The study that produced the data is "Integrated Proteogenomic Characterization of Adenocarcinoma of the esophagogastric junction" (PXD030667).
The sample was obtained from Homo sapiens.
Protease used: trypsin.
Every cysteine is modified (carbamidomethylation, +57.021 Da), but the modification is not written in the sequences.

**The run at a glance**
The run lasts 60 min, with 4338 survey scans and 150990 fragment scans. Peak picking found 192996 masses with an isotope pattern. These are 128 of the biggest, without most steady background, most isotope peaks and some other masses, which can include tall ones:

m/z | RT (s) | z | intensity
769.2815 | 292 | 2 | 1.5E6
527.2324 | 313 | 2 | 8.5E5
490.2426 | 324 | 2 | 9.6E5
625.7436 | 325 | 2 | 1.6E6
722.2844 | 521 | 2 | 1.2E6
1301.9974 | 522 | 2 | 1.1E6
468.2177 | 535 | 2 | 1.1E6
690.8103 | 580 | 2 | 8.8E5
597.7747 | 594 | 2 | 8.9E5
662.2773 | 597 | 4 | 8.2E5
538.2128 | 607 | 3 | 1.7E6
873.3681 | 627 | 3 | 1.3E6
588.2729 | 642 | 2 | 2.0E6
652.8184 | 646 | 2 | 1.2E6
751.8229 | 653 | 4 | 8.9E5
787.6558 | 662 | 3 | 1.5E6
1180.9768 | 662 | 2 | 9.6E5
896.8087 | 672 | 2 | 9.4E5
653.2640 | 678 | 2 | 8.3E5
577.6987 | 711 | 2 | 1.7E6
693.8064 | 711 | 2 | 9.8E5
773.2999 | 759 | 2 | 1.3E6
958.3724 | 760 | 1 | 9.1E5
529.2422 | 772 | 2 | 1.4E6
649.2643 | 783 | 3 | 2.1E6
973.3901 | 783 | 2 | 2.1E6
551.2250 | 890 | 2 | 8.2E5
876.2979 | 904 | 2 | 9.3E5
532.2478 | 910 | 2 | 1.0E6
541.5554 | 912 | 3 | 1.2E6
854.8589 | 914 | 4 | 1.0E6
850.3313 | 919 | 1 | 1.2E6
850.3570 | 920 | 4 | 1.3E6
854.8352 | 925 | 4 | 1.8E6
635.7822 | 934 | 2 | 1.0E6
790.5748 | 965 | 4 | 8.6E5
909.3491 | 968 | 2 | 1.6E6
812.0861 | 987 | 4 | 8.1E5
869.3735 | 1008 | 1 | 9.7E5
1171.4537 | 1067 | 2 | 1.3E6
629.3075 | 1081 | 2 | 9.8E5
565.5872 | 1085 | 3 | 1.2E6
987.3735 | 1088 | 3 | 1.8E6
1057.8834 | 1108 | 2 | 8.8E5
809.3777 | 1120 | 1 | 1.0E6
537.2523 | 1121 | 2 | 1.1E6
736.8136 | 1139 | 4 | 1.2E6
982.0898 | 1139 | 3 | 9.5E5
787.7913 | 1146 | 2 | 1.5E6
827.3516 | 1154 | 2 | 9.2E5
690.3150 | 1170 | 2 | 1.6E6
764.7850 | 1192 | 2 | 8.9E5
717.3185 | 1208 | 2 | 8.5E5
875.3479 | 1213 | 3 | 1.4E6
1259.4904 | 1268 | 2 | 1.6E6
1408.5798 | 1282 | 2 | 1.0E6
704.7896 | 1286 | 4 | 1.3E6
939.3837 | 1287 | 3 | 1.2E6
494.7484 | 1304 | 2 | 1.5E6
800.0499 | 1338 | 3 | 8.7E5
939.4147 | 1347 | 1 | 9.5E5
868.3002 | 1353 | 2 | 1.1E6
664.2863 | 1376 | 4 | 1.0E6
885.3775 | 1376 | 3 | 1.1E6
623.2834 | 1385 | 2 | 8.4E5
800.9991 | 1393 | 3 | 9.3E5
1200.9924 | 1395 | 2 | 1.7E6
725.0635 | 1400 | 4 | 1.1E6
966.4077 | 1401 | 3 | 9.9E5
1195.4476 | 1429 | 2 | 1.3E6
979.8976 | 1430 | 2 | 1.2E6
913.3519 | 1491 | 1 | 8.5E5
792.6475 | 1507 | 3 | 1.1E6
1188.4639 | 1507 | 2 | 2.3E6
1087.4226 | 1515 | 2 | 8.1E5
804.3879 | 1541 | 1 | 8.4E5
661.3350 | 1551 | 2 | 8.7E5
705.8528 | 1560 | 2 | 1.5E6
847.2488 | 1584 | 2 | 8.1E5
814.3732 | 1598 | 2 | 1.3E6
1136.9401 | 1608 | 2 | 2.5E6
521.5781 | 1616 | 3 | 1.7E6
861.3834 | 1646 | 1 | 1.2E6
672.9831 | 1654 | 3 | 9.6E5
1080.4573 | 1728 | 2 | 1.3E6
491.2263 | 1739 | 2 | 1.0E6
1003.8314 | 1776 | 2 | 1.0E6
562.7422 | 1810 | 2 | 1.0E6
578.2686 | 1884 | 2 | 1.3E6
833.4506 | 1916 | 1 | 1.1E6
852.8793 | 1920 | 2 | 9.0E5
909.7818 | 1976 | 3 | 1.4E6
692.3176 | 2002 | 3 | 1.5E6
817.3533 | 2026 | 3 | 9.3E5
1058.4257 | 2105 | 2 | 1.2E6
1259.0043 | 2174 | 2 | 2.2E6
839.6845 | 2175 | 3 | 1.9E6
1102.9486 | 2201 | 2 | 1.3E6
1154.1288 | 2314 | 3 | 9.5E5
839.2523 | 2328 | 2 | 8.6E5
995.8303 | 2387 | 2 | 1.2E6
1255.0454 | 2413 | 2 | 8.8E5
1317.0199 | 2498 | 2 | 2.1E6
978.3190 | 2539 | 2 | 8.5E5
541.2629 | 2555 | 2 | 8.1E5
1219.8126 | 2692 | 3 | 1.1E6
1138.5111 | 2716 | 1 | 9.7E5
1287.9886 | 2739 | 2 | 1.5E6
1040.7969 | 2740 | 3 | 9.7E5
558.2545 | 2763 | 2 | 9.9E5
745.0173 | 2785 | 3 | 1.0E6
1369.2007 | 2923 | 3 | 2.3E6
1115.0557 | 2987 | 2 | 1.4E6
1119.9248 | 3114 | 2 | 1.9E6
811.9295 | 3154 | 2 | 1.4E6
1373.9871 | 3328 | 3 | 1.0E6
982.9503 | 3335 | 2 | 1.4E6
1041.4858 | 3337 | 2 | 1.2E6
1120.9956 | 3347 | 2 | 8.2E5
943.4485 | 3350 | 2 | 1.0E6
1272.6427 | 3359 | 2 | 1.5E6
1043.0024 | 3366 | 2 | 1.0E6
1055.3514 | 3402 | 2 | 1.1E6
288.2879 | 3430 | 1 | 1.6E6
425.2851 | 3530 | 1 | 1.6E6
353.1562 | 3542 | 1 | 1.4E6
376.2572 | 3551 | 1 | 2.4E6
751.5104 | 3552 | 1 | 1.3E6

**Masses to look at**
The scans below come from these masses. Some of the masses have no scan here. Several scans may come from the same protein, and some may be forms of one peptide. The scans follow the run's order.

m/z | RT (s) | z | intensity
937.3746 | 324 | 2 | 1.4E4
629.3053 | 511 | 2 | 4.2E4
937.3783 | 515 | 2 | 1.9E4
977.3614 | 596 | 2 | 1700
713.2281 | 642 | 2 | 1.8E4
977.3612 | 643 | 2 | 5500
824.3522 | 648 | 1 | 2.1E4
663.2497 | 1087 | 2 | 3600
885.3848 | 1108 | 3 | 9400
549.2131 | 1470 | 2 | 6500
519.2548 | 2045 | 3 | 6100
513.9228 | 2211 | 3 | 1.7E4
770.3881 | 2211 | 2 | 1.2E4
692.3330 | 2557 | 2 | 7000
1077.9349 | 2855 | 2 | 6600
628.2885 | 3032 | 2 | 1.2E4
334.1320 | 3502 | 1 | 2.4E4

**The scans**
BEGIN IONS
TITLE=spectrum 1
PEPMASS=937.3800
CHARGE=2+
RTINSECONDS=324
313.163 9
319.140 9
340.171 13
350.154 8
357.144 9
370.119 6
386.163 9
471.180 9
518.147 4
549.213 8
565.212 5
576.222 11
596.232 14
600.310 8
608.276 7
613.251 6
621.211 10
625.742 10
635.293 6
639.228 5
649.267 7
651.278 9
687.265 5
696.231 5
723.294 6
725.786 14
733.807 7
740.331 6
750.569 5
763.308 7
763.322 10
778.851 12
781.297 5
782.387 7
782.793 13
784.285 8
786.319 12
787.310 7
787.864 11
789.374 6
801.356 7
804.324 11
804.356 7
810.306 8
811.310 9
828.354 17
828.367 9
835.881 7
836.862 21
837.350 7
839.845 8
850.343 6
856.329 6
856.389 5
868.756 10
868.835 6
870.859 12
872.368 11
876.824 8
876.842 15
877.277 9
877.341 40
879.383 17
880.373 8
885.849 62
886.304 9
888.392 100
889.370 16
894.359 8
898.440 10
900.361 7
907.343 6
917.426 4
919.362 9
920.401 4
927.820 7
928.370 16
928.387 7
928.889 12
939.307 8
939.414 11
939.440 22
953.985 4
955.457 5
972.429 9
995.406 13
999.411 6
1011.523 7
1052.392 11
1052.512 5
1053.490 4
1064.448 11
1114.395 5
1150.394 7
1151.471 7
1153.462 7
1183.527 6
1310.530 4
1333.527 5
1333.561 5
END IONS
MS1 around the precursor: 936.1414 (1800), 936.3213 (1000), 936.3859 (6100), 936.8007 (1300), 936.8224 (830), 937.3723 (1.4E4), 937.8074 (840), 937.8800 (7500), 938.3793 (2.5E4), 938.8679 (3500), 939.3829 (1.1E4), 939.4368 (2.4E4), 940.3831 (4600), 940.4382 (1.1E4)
Marked peaks: 565.212 = y4, 723.294 = y6 +TG, 810.306 = y7 +S, 995.406 = y9 +GQ, 763.322 = y15++, 850.343 = y17++ +SS, 879.383 = b10, 1064.448 = b12 +GQ, 1151.471 = b13 +S, 1053.490 = y11-H3PO4, 635.293 = y13-H3PO4++, 801.356 = y17-H3PO4++, 576.222 = b7-H2O, 804.324 = b9-H2O, 888.392 = precursor-H3PO4++, 928.370 = precursor-H2O++
What it could be:
1) SSSSTGSEVGGQSTGS[+79.9663]NHK: 0.75
2) SSSSTGSEVGGQST[+79.9663]GSNHK: 0.10
3) SSSSTGSEVGGQS[+79.9663]TGSNHK: 0.05
Localization is not certain.

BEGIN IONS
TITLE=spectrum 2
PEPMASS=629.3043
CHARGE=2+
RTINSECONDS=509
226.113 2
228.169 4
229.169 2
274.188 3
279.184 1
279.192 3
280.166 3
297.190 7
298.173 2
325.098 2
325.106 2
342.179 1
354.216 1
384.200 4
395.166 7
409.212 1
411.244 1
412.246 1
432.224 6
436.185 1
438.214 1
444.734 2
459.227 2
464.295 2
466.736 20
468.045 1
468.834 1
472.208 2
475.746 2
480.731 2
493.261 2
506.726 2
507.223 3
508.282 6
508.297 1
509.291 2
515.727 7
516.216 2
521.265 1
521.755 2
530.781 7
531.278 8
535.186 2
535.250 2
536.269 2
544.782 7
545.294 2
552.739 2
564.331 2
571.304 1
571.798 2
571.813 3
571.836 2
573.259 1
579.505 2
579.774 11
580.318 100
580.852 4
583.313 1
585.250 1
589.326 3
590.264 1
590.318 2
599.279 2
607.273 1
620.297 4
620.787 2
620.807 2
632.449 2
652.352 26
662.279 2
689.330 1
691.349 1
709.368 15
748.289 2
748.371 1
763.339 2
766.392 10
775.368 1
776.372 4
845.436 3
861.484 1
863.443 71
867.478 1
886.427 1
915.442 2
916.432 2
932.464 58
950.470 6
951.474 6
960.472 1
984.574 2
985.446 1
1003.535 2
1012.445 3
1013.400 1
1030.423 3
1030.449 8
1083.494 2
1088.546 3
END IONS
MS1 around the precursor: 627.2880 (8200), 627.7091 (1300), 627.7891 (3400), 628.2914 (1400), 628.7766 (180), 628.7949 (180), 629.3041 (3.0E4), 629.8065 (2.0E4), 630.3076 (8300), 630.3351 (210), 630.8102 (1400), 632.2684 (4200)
Marked peaks: 274.188 = y2 +VR, 411.244 = y3 +H, 652.352 = y6 +PGS, 709.368 = y7 +G, 766.392 = y8 +G, 863.443 = y9 +P, 432.224 = y9++, 1030.449 = y10 +S[+79.9663], 515.727 = y10++, 579.774 = y11++ +K, 228.169 = b2 +VK, 395.166 = b3 +S[+79.9663], 1083.494 = b11, 691.349 = y7-H2O, 748.371 = y8-H2O, 845.436 = y9-H2O, 932.464 = y10-H3PO4, 1012.445 = y10-H2O, 1013.400 = y10-NH3, 466.736 = y10-H3PO4++, 506.726 = y10-H2O++, 530.781 = y11-H3PO4++, 297.190 = b3-H3PO4, 508.282 = b6-H3PO4, 493.261 = b11-H3PO4++, 580.318 = precursor-H3PO4++, 620.297 = precursor-H2O++, 620.787 = precursor-NH3++, 531.278 = y11-H3PO4++ 13C
What it could be:
1) VKS[+79.9663]PGGPGSHVR: 0.99

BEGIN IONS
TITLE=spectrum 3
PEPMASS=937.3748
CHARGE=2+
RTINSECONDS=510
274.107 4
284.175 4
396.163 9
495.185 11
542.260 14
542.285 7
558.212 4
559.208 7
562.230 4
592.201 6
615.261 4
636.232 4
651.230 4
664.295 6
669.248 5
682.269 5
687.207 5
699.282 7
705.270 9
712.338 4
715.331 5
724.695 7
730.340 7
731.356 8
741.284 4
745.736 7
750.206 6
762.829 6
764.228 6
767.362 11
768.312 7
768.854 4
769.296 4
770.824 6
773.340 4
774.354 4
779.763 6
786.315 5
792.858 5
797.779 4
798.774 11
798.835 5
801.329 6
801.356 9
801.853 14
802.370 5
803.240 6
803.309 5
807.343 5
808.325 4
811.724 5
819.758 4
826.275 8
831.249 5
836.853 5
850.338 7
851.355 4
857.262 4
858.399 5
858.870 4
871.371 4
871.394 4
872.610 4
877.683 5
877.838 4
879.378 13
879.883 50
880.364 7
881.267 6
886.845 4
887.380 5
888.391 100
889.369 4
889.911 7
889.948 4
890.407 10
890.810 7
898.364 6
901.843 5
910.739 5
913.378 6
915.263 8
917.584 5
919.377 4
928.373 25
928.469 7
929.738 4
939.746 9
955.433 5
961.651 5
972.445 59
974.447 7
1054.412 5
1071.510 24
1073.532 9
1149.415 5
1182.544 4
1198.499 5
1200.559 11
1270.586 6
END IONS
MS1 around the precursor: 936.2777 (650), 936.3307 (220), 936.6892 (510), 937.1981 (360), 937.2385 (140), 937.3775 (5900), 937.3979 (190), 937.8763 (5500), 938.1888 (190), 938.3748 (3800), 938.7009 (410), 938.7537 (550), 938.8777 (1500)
Marked peaks: 284.175 = y2 +HK, 542.260 = y5 +GSN, 730.340 = y7 +ST, 858.399 = y8 +Q, 972.445 = y10 +GG, 1071.510 = y11 +V, 1200.559 = y12 +E, 850.338 = y17++, 803.240 = b8, 712.338 = y7-H2O, 955.433 = y10-NH3, 1182.544 = y12-H2O, 664.295 = y14-NH3++, 801.356 = y17-H3PO4++, 705.270 = b8-H3PO4, 888.391 = precursor-H3PO4++, 928.373 = precursor-H2O++, 396.163 = int. GSNH, 801.853 = y17-H3PO4++ 13C
What it could be:
1) SSSS[+79.9663]TGSEVGGQSTGSNHK: 0.25
2) SSSSTGS[+79.9663]EVGGQSTGSNHK: 0.20
3) SSS[+79.9663]STGSEVGGQSTGSNHK: 0.20
4) SSSST[+79.9663]GSEVGGQSTGSNHK: 0.15
Localization is not certain.

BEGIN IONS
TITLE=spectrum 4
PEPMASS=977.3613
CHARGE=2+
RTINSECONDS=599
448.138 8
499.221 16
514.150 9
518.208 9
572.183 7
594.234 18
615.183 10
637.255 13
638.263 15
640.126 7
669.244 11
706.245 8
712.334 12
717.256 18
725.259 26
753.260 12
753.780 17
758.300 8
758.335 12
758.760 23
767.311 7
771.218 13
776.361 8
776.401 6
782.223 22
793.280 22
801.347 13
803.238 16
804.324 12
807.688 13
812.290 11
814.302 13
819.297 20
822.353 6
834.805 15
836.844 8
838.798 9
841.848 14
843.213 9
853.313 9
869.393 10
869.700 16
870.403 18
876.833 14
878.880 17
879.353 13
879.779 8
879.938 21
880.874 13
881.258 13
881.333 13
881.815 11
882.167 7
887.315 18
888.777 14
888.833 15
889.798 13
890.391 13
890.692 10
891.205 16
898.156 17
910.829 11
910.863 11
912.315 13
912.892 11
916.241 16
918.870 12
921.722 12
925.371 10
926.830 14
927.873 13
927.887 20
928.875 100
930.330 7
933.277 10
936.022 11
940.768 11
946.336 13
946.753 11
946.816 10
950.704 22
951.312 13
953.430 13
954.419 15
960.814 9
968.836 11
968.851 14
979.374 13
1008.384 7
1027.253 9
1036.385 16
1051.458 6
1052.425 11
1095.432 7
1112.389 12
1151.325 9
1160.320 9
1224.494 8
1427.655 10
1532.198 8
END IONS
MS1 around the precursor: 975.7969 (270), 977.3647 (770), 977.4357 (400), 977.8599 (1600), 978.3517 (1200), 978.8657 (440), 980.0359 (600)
Marked peaks: 1052.425 = y10, 803.238 = b8, 706.245 = y6-NH3, 712.334 = y7-H3PO4, 793.280 = y7-NH3, 518.208 = y10-NH3++, 1427.655 = y15-H3PO4, 801.347 = y17-H3PO4++, 841.848 = y17-NH3++, 804.324 = b9-H3PO4, 968.851 = precursor-NH3++
What it could be:
1) S[+79.9663]SSSTGSEVGGQSTGS[+79.9663]NHK: 0.25
2) S[+79.9663]SSSTGSEVGGQS[+79.9663]TGSNHK: 0.15
3) S[+79.9663]SSSTGSEVGGQST[+79.9663]GSNHK: 0.10
4) SS[+79.9663]SSTGSEVGGQSTGS[+79.9663]NHK: 0.05
Localization is not certain.

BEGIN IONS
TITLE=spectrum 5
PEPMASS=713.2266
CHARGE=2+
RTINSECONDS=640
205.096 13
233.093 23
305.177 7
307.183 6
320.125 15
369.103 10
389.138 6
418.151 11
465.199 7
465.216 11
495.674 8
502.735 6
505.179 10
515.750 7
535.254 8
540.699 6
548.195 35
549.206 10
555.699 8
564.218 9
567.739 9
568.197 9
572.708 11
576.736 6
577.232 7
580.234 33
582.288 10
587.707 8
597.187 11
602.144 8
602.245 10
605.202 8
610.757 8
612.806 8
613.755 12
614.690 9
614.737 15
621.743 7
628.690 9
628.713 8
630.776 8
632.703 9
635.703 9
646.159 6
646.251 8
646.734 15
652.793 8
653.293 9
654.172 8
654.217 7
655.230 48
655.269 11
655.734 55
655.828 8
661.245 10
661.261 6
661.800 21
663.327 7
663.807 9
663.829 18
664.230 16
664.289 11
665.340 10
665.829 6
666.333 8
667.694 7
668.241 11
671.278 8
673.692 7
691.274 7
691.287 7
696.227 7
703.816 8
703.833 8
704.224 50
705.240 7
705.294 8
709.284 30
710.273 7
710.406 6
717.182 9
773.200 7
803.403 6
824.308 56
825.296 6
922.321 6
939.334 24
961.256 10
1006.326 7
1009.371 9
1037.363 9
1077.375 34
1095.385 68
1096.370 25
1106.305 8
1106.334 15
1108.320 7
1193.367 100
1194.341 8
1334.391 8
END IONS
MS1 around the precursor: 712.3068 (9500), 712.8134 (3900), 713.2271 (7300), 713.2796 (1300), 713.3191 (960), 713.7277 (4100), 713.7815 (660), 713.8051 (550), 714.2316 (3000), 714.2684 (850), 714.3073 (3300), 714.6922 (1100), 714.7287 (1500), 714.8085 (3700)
Marked peaks: 305.177 = y3 +SAK, 465.216 = y4 +C, 580.234 = y5 +D, 709.284 = y6 +E, 824.308 = y7 +D, 939.334 = y8 +D, 1106.334 = y9 +S[+79.9663], 1193.367 = y10 +S, 597.187 = y10++, 233.093 = b2 +TM, 320.125 = b3 +S, 602.144 = b5 +S[+79.9663]D, 717.182 = b6 +D, 961.256 = b8 +ED, 691.274 = y6-H2O, 922.321 = y8-NH3, 1095.385 = y10-H3PO4, 548.195 = y10-H3PO4++, 664.230 = precursor-H3PO4++, 704.224 = precursor-H2O++
What it could be:
1) TMSS[+79.9663]DDEDCSAK: 0.98

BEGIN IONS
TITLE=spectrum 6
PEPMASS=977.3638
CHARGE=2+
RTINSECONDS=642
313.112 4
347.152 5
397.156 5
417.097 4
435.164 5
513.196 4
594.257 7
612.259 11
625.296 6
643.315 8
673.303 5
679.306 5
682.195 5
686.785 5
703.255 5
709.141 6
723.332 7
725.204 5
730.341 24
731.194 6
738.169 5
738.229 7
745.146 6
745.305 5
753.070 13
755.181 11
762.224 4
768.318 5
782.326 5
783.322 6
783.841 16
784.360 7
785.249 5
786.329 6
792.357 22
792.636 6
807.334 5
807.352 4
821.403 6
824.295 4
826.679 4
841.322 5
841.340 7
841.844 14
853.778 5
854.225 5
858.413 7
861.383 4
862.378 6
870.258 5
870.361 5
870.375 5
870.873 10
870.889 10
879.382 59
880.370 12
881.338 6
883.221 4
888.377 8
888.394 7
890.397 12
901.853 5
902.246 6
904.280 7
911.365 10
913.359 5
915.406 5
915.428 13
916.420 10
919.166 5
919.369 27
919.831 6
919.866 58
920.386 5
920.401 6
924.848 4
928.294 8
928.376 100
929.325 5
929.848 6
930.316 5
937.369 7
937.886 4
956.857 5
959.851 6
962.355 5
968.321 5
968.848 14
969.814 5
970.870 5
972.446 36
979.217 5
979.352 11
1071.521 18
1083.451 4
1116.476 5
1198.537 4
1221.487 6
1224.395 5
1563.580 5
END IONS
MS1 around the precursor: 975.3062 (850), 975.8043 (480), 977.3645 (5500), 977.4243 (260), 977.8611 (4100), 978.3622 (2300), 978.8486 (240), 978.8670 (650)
Marked peaks: 643.315 = y6, 730.341 = y7 +S, 858.413 = y8 +Q, 915.428 = y9 +G, 972.446 = y10 +G, 1071.521 = y11 +V, 723.332 = y15++, 883.221 = b8, 1224.395 = b12, 625.296 = y6-H2O, 841.340 = y17-H3PO4++, 881.338 = y17-H2O++, 924.848 = y18-H2O++, 785.249 = b8-H3PO4, 928.376 = precursor-H3PO4++, 968.848 = precursor-NH3++, 841.844 = y17-H3PO4++ 13C
What it could be:
1) SSS[+79.9663]S[+79.9663]TGSEVGGQSTGSNHK: 0.20
2) S[+79.9663]SSS[+79.9663]TGSEVGGQSTGSNHK: 0.20
3) S[+79.9663]SS[+79.9663]STGSEVGGQSTGSNHK: 0.15
4) S[+79.9663]S[+79.9663]SSTGSEVGGQSTGSNHK: 0.10
Localization is not certain.

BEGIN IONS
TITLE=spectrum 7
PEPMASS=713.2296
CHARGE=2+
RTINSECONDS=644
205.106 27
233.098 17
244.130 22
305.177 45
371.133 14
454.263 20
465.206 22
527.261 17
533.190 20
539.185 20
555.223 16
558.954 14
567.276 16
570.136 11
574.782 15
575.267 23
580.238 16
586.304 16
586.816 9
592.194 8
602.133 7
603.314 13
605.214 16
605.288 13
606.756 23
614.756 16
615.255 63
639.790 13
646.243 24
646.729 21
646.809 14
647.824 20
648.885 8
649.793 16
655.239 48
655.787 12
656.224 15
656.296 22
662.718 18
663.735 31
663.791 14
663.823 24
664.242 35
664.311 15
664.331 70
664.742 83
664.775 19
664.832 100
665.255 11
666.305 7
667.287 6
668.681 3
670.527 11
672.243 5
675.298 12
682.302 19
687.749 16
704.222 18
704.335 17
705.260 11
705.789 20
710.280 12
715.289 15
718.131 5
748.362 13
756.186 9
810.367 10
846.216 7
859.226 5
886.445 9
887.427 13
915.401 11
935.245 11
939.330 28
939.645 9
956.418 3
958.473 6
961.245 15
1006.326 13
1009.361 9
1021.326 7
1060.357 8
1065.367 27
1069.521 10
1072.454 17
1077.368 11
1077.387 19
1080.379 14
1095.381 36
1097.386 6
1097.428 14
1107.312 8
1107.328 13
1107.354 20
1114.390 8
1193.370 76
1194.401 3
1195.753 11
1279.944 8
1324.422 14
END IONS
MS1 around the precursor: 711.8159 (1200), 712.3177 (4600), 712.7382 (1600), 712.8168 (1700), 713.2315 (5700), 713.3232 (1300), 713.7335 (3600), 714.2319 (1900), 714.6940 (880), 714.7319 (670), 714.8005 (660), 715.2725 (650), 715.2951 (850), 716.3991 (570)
Same precursor as scan 5 and at about the same time. The peaks in common include scan 5's b2, b8, y3, y4, y5, y8 and y10.
Marked peaks: 305.177 = y3 +SAK, 465.206 = y4 +C, 580.238 = y5 +D, 939.330 = y8 +DDE, 1193.370 = y10 +SS[+79.9663], 1324.422 = y11 +M, 662.718 = y11++, 233.098 = b2 +TM, 846.216 = b7, 961.245 = b8 +D, 1095.381 = y10-H3PO4, 664.242 = precursor-H3PO4++, 704.222 = precursor-H2O++
What it could be:
1) TMSS[+79.9663]DDEDCSAK: 0.55
2) TMS[+79.9663]SDDEDCSAK: 0.45
Localization is not certain.

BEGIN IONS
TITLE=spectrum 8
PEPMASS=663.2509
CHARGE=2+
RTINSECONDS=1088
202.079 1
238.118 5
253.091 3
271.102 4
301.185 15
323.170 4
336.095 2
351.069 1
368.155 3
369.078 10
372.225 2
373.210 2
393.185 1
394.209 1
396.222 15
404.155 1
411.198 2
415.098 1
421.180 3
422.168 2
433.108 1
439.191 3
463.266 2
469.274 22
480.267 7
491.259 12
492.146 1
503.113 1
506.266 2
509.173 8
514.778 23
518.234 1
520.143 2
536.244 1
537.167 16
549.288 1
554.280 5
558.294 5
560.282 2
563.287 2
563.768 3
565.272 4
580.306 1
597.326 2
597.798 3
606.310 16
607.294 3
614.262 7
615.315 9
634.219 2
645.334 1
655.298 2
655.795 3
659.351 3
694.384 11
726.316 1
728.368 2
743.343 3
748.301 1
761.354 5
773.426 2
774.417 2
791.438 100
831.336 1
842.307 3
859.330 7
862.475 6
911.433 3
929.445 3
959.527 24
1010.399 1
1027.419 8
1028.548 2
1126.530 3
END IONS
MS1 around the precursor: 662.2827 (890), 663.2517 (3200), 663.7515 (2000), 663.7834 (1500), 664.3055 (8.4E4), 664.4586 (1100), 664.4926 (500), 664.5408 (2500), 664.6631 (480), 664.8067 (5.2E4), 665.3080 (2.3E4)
Marked peaks: 491.259 = y5, 536.244 = y11++, 369.078 = b4, 271.102 = b4-H3PO4, 351.069 = b4-H2O, 614.262 = precursor-H3PO4++
What it could be:
1) SS[+79.9663]GGMDYGMVGGK: 0.15
2) S[+79.9663]SGGMDYGMVGGK: 0.15
Localization is not certain.

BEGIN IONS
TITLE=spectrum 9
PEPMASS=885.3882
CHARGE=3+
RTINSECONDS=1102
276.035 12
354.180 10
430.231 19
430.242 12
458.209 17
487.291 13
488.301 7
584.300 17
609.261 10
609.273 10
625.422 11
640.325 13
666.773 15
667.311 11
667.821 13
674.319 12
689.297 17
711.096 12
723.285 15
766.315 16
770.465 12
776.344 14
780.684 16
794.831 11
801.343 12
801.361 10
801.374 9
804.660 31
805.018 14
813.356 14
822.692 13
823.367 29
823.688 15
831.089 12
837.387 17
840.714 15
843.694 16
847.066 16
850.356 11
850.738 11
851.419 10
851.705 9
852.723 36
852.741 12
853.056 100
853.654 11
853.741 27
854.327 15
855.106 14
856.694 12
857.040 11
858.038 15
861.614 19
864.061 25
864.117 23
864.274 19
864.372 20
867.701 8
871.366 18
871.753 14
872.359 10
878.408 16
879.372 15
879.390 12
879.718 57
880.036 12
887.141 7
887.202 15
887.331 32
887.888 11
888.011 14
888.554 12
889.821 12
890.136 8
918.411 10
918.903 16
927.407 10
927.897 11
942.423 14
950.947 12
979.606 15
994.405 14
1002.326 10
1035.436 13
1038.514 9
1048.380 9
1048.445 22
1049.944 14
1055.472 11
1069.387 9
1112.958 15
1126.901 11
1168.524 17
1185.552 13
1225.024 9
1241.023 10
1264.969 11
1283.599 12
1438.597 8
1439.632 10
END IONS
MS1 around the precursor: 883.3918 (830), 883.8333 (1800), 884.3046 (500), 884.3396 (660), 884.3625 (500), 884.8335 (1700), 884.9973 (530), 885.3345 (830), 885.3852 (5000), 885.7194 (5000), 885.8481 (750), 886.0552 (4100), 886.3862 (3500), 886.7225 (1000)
Marked peaks: 487.291 = y4, 801.343 = y6 +M[+15.9949]S[+79.9663], 609.261 = y10++, 666.773 = y11++ +D, 766.315 = y13++ +AQ, 794.831 = y14++ +G, 1048.445 = y18++, 1112.958 = y19++ +E, 822.692 = y21+++ +QI, 430.231 = b4, 801.374 = b7 +ENQ, 813.356 = b15++, 927.407 = b17++ +DL, 850.356 = y15-NH3++, 878.408 = y16-H3PO4++, 942.423 = y17-H3PO4++, 1225.024 = y21-NH3++, 918.411 = b17-H2O++, 918.903 = b17-NH3++, 1035.436 = b19-H3PO4++, 852.723 = precursor-H3PO4+++, 879.390 = precursor-H2O+++, 879.718 = precursor-NH3+++, 853.056 = precursor-H3PO4+++ 13C
What it could be:
1) STQIENQHQGAQDTSDLM[+15.9949]S[+79.9663]PSKR: 0.85
2) STQIENQHQGAQDTS[+79.9663]DLM[+15.9949]SPSKR: 0.05
Localization is not certain.

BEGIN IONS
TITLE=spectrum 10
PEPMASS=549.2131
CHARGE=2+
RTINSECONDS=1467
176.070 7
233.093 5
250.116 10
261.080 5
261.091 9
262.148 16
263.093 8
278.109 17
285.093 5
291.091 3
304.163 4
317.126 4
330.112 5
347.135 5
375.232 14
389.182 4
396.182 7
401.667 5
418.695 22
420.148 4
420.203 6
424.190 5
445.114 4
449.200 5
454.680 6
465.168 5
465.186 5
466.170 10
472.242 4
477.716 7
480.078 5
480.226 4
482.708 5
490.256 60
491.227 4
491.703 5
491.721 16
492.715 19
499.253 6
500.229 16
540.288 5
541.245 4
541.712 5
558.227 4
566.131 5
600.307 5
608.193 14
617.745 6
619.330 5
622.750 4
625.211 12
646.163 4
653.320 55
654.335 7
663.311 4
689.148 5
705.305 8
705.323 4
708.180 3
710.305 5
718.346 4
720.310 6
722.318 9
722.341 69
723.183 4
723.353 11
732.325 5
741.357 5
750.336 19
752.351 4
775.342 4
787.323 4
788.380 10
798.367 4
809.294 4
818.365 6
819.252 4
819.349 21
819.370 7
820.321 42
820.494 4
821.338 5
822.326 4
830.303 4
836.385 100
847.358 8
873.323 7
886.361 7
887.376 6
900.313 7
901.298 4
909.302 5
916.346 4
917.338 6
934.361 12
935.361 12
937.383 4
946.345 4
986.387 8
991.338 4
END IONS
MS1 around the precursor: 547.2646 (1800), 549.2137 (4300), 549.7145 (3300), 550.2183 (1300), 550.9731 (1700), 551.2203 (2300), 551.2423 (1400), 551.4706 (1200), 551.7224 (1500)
Marked peaks: 262.148 = y2 +SR, 375.232 = y3 +I, 490.256 = y4 +D, 653.320 = y5 +Y, 820.321 = y6 +S[+79.9663], 934.361 = y7 +N, 278.109 = b2 +YN, 445.114 = b3 +S[+79.9663], 723.183 = b5 +YD, 472.242 = y4-H2O, 722.341 = y6-H3PO4, 836.385 = y7-H3PO4, 916.346 = y7-H2O, 917.338 = y7-NH3, 418.695 = y7-H3PO4++, 261.091 = b2-NH3, 347.135 = b3-H3PO4, 625.211 = b5-H3PO4, 819.252 = b6-NH3, 250.116 = a2, 500.229 = precursor-H3PO4++, 935.361 = y7 13C
What it could be:
1) YNS[+79.9663]YDISR: 0.99

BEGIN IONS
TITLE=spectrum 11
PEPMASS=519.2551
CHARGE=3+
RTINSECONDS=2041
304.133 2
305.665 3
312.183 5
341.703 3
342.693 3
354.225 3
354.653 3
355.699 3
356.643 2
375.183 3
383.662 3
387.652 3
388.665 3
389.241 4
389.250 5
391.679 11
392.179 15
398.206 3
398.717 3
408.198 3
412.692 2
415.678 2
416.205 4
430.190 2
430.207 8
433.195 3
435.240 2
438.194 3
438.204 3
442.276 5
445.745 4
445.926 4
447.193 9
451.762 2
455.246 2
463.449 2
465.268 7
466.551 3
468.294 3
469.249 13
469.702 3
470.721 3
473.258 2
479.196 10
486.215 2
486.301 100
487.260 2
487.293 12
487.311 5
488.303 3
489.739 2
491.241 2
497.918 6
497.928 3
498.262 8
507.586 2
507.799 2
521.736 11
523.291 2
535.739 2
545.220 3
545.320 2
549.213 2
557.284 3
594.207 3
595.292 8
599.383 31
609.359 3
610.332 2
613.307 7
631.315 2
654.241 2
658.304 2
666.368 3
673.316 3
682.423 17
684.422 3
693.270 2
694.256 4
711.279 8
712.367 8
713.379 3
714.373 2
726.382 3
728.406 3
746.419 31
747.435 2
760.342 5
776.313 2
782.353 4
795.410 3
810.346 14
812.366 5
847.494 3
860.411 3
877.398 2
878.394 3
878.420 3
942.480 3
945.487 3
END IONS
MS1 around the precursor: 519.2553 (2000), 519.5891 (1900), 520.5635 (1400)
Marked peaks: 389.250 = y3 +TLR, 486.301 = y4 +P, 599.383 = y5 +L, 746.419 = y6 +M[+15.9949], 451.762 = y8++ +GV, 711.279 = b6, 810.346 = b7 +V, 479.196 = b8++ +M[+15.9949], 535.739 = b9++ +L, 468.294 = y4-H2O, 682.423 = y6-CH4SO, 728.406 = y6-H2O, 354.225 = b3-H3PO4, 469.249 = b4-H3PO4, 549.213 = b4-H2O, 613.307 = b6-H3PO4, 693.270 = b6-H2O, 694.256 = b6-NH3, 712.367 = b7-H3PO4, 430.207 = b8-H3PO4++, 782.353 = a7, 497.928 = precursor-CH4SO+++, 304.133 = int. GVM[+15.9949]
What it could be:
1) RKS[+79.9663]DSGVM[+15.9949]LPTLR: 0.60
2) RKSDS[+79.9663]GVM[+15.9949]LPTLR: 0.40
Localization is not certain.

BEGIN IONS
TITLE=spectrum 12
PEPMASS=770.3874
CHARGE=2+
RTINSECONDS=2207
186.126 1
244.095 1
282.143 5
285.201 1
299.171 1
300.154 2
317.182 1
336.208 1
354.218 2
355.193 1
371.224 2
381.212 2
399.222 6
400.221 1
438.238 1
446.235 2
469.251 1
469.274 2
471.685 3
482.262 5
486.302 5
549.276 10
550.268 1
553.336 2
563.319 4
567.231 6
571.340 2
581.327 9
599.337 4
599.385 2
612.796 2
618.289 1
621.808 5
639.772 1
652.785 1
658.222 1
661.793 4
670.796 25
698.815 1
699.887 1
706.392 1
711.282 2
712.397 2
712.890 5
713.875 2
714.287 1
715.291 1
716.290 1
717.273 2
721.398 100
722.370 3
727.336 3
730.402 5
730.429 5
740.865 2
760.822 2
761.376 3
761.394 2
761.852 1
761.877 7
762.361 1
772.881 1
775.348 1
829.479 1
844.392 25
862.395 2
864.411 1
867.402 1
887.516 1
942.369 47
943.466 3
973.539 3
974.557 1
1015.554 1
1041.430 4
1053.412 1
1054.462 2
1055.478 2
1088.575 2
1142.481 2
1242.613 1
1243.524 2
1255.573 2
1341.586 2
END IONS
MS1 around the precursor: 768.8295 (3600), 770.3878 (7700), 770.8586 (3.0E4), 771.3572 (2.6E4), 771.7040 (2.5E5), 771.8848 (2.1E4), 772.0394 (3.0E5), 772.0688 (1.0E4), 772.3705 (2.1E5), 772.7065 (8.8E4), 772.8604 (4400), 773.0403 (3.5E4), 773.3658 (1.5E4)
Marked peaks: 486.302 = y4, 599.385 = y5 +L, 730.429 = y6 +M, 973.539 = y9 +SGV, 1088.575 = y10 +D, 1255.573 = y11 +S[+79.9663], 285.201 = b2 +RK, 567.231 = b4 +S[+79.9663]D, 711.282 = b6 +SG, 1054.462 = b9 +VML, 469.274 = y4-NH3, 354.218 = b3-H3PO4, 469.251 = b4-H3PO4, 721.398 = precursor-H3PO4++, 761.376 = precursor-H2O++, 761.877 = precursor-NH3++
What it could be:
1) RKS[+79.9663]DSGVMLPTLR: 0.99

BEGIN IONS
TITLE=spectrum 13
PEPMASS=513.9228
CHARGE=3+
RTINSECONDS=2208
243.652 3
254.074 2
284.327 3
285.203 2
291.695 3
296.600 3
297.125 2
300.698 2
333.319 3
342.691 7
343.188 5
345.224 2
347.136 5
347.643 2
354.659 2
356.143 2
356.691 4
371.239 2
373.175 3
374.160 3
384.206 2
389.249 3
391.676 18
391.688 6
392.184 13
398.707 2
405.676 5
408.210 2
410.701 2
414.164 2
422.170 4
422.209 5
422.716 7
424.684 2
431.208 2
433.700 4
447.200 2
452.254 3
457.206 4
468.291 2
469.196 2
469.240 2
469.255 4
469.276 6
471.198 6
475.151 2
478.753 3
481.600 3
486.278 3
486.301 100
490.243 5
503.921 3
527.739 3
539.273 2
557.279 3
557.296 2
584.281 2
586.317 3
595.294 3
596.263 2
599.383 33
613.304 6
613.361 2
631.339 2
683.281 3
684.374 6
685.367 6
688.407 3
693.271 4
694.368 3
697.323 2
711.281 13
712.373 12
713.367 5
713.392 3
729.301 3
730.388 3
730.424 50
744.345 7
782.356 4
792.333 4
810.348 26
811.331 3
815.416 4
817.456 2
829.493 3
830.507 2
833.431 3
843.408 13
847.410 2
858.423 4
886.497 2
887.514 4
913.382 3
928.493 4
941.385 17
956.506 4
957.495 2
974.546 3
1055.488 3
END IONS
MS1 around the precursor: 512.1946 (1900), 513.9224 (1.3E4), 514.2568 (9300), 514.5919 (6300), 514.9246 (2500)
The same neutral mass as scan 12, at another charge and at about the same time. Shared peaks include that scan's b2, b6, y4, y5 and y6.
Marked peaks: 389.249 = y3 +TLR, 486.301 = y4 +P, 243.652 = y4++, 599.383 = y5 +L, 730.424 = y6 +M, 829.493 = y7 +V, 285.203 = b2 +RK, 711.281 = b6, 356.143 = b6++, 810.348 = b7 +V, 405.676 = b7++, 941.385 = b8 +M, 471.198 = b8++, 527.739 = b9++ +L, 371.239 = y3-H2O, 468.291 = y4-H2O, 469.276 = y4-NH3, 713.392 = y6-NH3, 613.304 = b6-H3PO4, 693.271 = b6-H2O, 347.136 = b6-H2O++, 712.373 = b7-H3PO4, 792.333 = b7-H2O, 356.691 = b7-H3PO4++, 843.408 = b8-H3PO4, 422.209 = b8-H3PO4++, 478.753 = b9-H3PO4++, 683.281 = a6, 782.356 = a7
What it could be:
1) RKS[+79.9663]DSGVMLPTLR: 0.90
2) RKSDS[+79.9663]GVMLPTLR: 0.10
Localization is not certain.

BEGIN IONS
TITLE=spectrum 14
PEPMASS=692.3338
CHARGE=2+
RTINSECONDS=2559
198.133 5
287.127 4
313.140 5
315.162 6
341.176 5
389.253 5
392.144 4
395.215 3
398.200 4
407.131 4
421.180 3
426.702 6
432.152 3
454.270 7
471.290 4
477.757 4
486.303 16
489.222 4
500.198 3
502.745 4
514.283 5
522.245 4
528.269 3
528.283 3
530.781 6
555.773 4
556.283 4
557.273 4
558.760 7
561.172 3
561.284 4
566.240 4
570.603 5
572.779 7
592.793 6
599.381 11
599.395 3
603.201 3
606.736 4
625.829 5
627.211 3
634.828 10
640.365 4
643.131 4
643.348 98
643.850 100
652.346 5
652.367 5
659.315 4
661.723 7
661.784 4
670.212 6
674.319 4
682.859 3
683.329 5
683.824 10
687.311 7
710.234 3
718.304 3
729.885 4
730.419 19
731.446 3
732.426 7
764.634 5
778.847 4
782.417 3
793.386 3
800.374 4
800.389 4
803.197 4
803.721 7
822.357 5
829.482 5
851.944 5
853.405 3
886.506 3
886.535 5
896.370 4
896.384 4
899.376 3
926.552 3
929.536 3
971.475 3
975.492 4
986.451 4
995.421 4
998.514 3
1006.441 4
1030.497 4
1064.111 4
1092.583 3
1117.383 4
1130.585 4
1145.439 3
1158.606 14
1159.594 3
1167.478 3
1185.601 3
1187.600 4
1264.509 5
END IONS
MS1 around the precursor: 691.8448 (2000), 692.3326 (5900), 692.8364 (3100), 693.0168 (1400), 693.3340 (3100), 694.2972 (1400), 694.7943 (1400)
Against scan 13, the neutral mass is about 156.09 Da lighter. Shared peaks include scan 13's y3, y4, y5, y6 and y7.
Marked peaks: 389.253 = y3 +TLR, 486.303 = y4 +P, 599.381 = y5 +L, 730.419 = y6 +M, 829.482 = y7 +V, 886.506 = y8 +G, 995.421 = b9, 687.311 = b7-H3PO4, 800.389 = b8-H3PO4, 998.514 = b10-H3PO4, 556.283 = b11-H3PO4++, 643.348 = precursor-H3PO4++, 683.329 = precursor-H2O++, 683.824 = precursor-NH3++, 643.850 = precursor-H3PO4++ 13C
What it could be:
1) KS[+79.9663]DSGVMLPTLR: 0.65
2) KSDS[+79.9663]GVMLPTLR: 0.30
Localization is not certain.

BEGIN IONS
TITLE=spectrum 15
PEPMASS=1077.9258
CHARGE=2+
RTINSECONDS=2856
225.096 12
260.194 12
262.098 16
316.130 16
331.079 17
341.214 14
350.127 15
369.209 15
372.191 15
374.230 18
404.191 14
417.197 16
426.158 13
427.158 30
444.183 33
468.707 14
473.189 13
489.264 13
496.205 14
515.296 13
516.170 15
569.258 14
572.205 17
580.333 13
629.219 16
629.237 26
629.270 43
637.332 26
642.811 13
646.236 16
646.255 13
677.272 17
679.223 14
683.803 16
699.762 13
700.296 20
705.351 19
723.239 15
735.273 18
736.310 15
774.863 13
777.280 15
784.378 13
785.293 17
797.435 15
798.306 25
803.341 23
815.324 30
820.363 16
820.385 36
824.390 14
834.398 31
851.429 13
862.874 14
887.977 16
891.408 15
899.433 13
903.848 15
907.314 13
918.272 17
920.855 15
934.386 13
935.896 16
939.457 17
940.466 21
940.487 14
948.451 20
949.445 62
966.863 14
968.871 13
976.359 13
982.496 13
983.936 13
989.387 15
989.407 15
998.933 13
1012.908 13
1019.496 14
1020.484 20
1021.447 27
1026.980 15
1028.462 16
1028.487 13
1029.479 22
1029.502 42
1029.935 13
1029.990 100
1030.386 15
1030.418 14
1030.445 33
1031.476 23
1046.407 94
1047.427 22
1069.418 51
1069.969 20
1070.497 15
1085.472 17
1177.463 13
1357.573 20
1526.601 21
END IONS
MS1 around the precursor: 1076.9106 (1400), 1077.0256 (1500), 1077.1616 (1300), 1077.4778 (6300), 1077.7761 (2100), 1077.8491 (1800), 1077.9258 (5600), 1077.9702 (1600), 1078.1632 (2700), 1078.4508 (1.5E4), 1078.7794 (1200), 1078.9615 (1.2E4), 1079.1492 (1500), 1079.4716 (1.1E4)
Marked peaks: 260.194 = y2 +IK, 489.264 = y4 +DN, 803.341 = y6 +S[+79.9663]F, 989.407 = y8 +AD, 1046.407 = y9 +G, 1177.463 = y10 +M, 1526.601 = y13 +ADY, 316.130 = b2 +WE, 444.183 = b3 +Q, 629.270 = b5 +GQ, 700.296 = b6 +A, 815.324 = b7 +D, 705.351 = y6-H3PO4, 820.385 = y7-H3PO4, 891.408 = y8-H3PO4, 948.451 = y9-H3PO4, 1357.573 = y12-H3PO4, 935.896 = y17-H3PO4++, 976.359 = y17-NH3++, 427.158 = b3-NH3, 798.306 = b7-NH3, 1069.418 = precursor-NH3++
What it could be:
1) WEQGQADYMGADS[+79.9663]FDNIK: 0.99

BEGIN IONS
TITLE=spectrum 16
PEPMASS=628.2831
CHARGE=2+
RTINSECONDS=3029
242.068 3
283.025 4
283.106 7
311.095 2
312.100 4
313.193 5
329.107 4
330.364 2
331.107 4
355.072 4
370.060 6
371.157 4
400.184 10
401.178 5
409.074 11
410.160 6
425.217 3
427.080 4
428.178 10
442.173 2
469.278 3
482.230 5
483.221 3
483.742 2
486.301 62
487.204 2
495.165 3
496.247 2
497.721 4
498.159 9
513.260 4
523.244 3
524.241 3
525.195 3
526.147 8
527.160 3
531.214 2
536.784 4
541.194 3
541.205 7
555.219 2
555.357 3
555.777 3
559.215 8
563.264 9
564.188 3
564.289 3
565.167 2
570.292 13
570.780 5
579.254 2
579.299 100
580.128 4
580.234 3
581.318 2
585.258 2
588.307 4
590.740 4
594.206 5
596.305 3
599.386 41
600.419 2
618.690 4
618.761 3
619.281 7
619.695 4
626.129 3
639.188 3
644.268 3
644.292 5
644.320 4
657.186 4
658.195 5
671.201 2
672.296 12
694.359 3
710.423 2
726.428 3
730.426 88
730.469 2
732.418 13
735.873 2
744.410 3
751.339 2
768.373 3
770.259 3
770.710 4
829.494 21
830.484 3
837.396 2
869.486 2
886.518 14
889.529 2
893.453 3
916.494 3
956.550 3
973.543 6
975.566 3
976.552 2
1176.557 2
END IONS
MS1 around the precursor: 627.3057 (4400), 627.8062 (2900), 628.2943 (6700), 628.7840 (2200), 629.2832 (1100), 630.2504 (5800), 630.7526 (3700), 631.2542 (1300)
Against scan 13, the neutral mass is about 284.19 Da lighter. Shared peaks include that scan's y4, y5, y6 and y7. Shifted by that mass: that scan's b6 to 427.080 (b4 here), b7 to 526.147 (b5 here), b8 to 657.186 (b6 here).
Marked peaks: 486.301 = y4, 599.386 = y5 +L, 730.426 = y6 +M, 829.494 = y7 +V, 886.518 = y8 +G, 973.543 = y9 +S, 370.060 = b3 +S[+79.9663]DS, 427.080 = b4 +G, 526.147 = b5 +V, 657.186 = b6 +M, 469.278 = y4-NH3, 869.486 = y8-NH3, 329.107 = b4-H3PO4, 409.074 = b4-H2O, 428.178 = b5-H3PO4, 559.215 = b6-H3PO4, 639.188 = b6-H2O, 672.296 = b7-H3PO4, 498.159 = a5, 579.299 = precursor-H3PO4++, 619.281 = precursor-H2O++
What it could be:
1) S[+79.9663]DSGVMLPTLR: 0.98

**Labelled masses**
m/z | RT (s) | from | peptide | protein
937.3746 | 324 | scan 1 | SSSSTGSEVGGQSTGS[+79.9663]NHK (site uncertain) | TNRC6B
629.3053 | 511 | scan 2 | VKS[+79.9663]PGGPGSHVR | TRIM3
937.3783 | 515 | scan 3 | SSSS[+79.9663]TGSEVGGQSTGSNHK (site uncertain) | TNRC6B
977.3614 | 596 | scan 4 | S[+79.9663]SSSTGSEVGGQSTGS[+79.9663]NHK (only a guess) | TNRC6B, if the peptide is right
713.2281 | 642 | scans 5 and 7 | TMSS[+79.9663]DDEDCSAK | INTS10
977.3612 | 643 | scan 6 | SSS[+79.9663]S[+79.9663]TGSEVGGQSTGSNHK (only a guess) | TNRC6B, if the peptide is right
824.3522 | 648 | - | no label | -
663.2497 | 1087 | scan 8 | SS[+79.9663]GGMDYGMVGGK (only a guess) | TNRC6B, if the peptide is right
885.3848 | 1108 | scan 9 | STQIENQHQGAQDTSDLM[+15.9949]S[+79.9663]PSKR (site uncertain) | INTS10
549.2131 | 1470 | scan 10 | YNS[+79.9663]YDISR | DENND5B
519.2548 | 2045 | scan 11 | RKS[+79.9663]DSGVM[+15.9949]LPTLR (site uncertain) | DENND5B
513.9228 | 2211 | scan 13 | RKS[+79.9663]DSGVMLPTLR (site uncertain) | DENND5B
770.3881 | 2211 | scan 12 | RKS[+79.9663]DSGVMLPTLR | DENND5B
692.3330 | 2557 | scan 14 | KS[+79.9663]DSGVMLPTLR (site uncertain) | DENND5B
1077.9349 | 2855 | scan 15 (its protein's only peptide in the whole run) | WEQGQADYMGADS[+79.9663]FDNIK | GYG1 (rests on one peptide)
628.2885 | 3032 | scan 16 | S[+79.9663]DSGVMLPTLR | DENND5B
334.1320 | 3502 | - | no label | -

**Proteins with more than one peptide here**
- Scans 5, 7 and 9: 2 peptides of Integrator complex subunit 10 (INTS10, Q9NVR2). These scans cover residues 213-235 and 379-390 of its 710 residues.
- Scans 10, 11, 12, 13, 14 and 16: 4 peptides of DENN domain-containing protein 5B (DENND5B, Q6ZUT9). These scans cover residues 176-183 and 831-843 of its 1274 residues.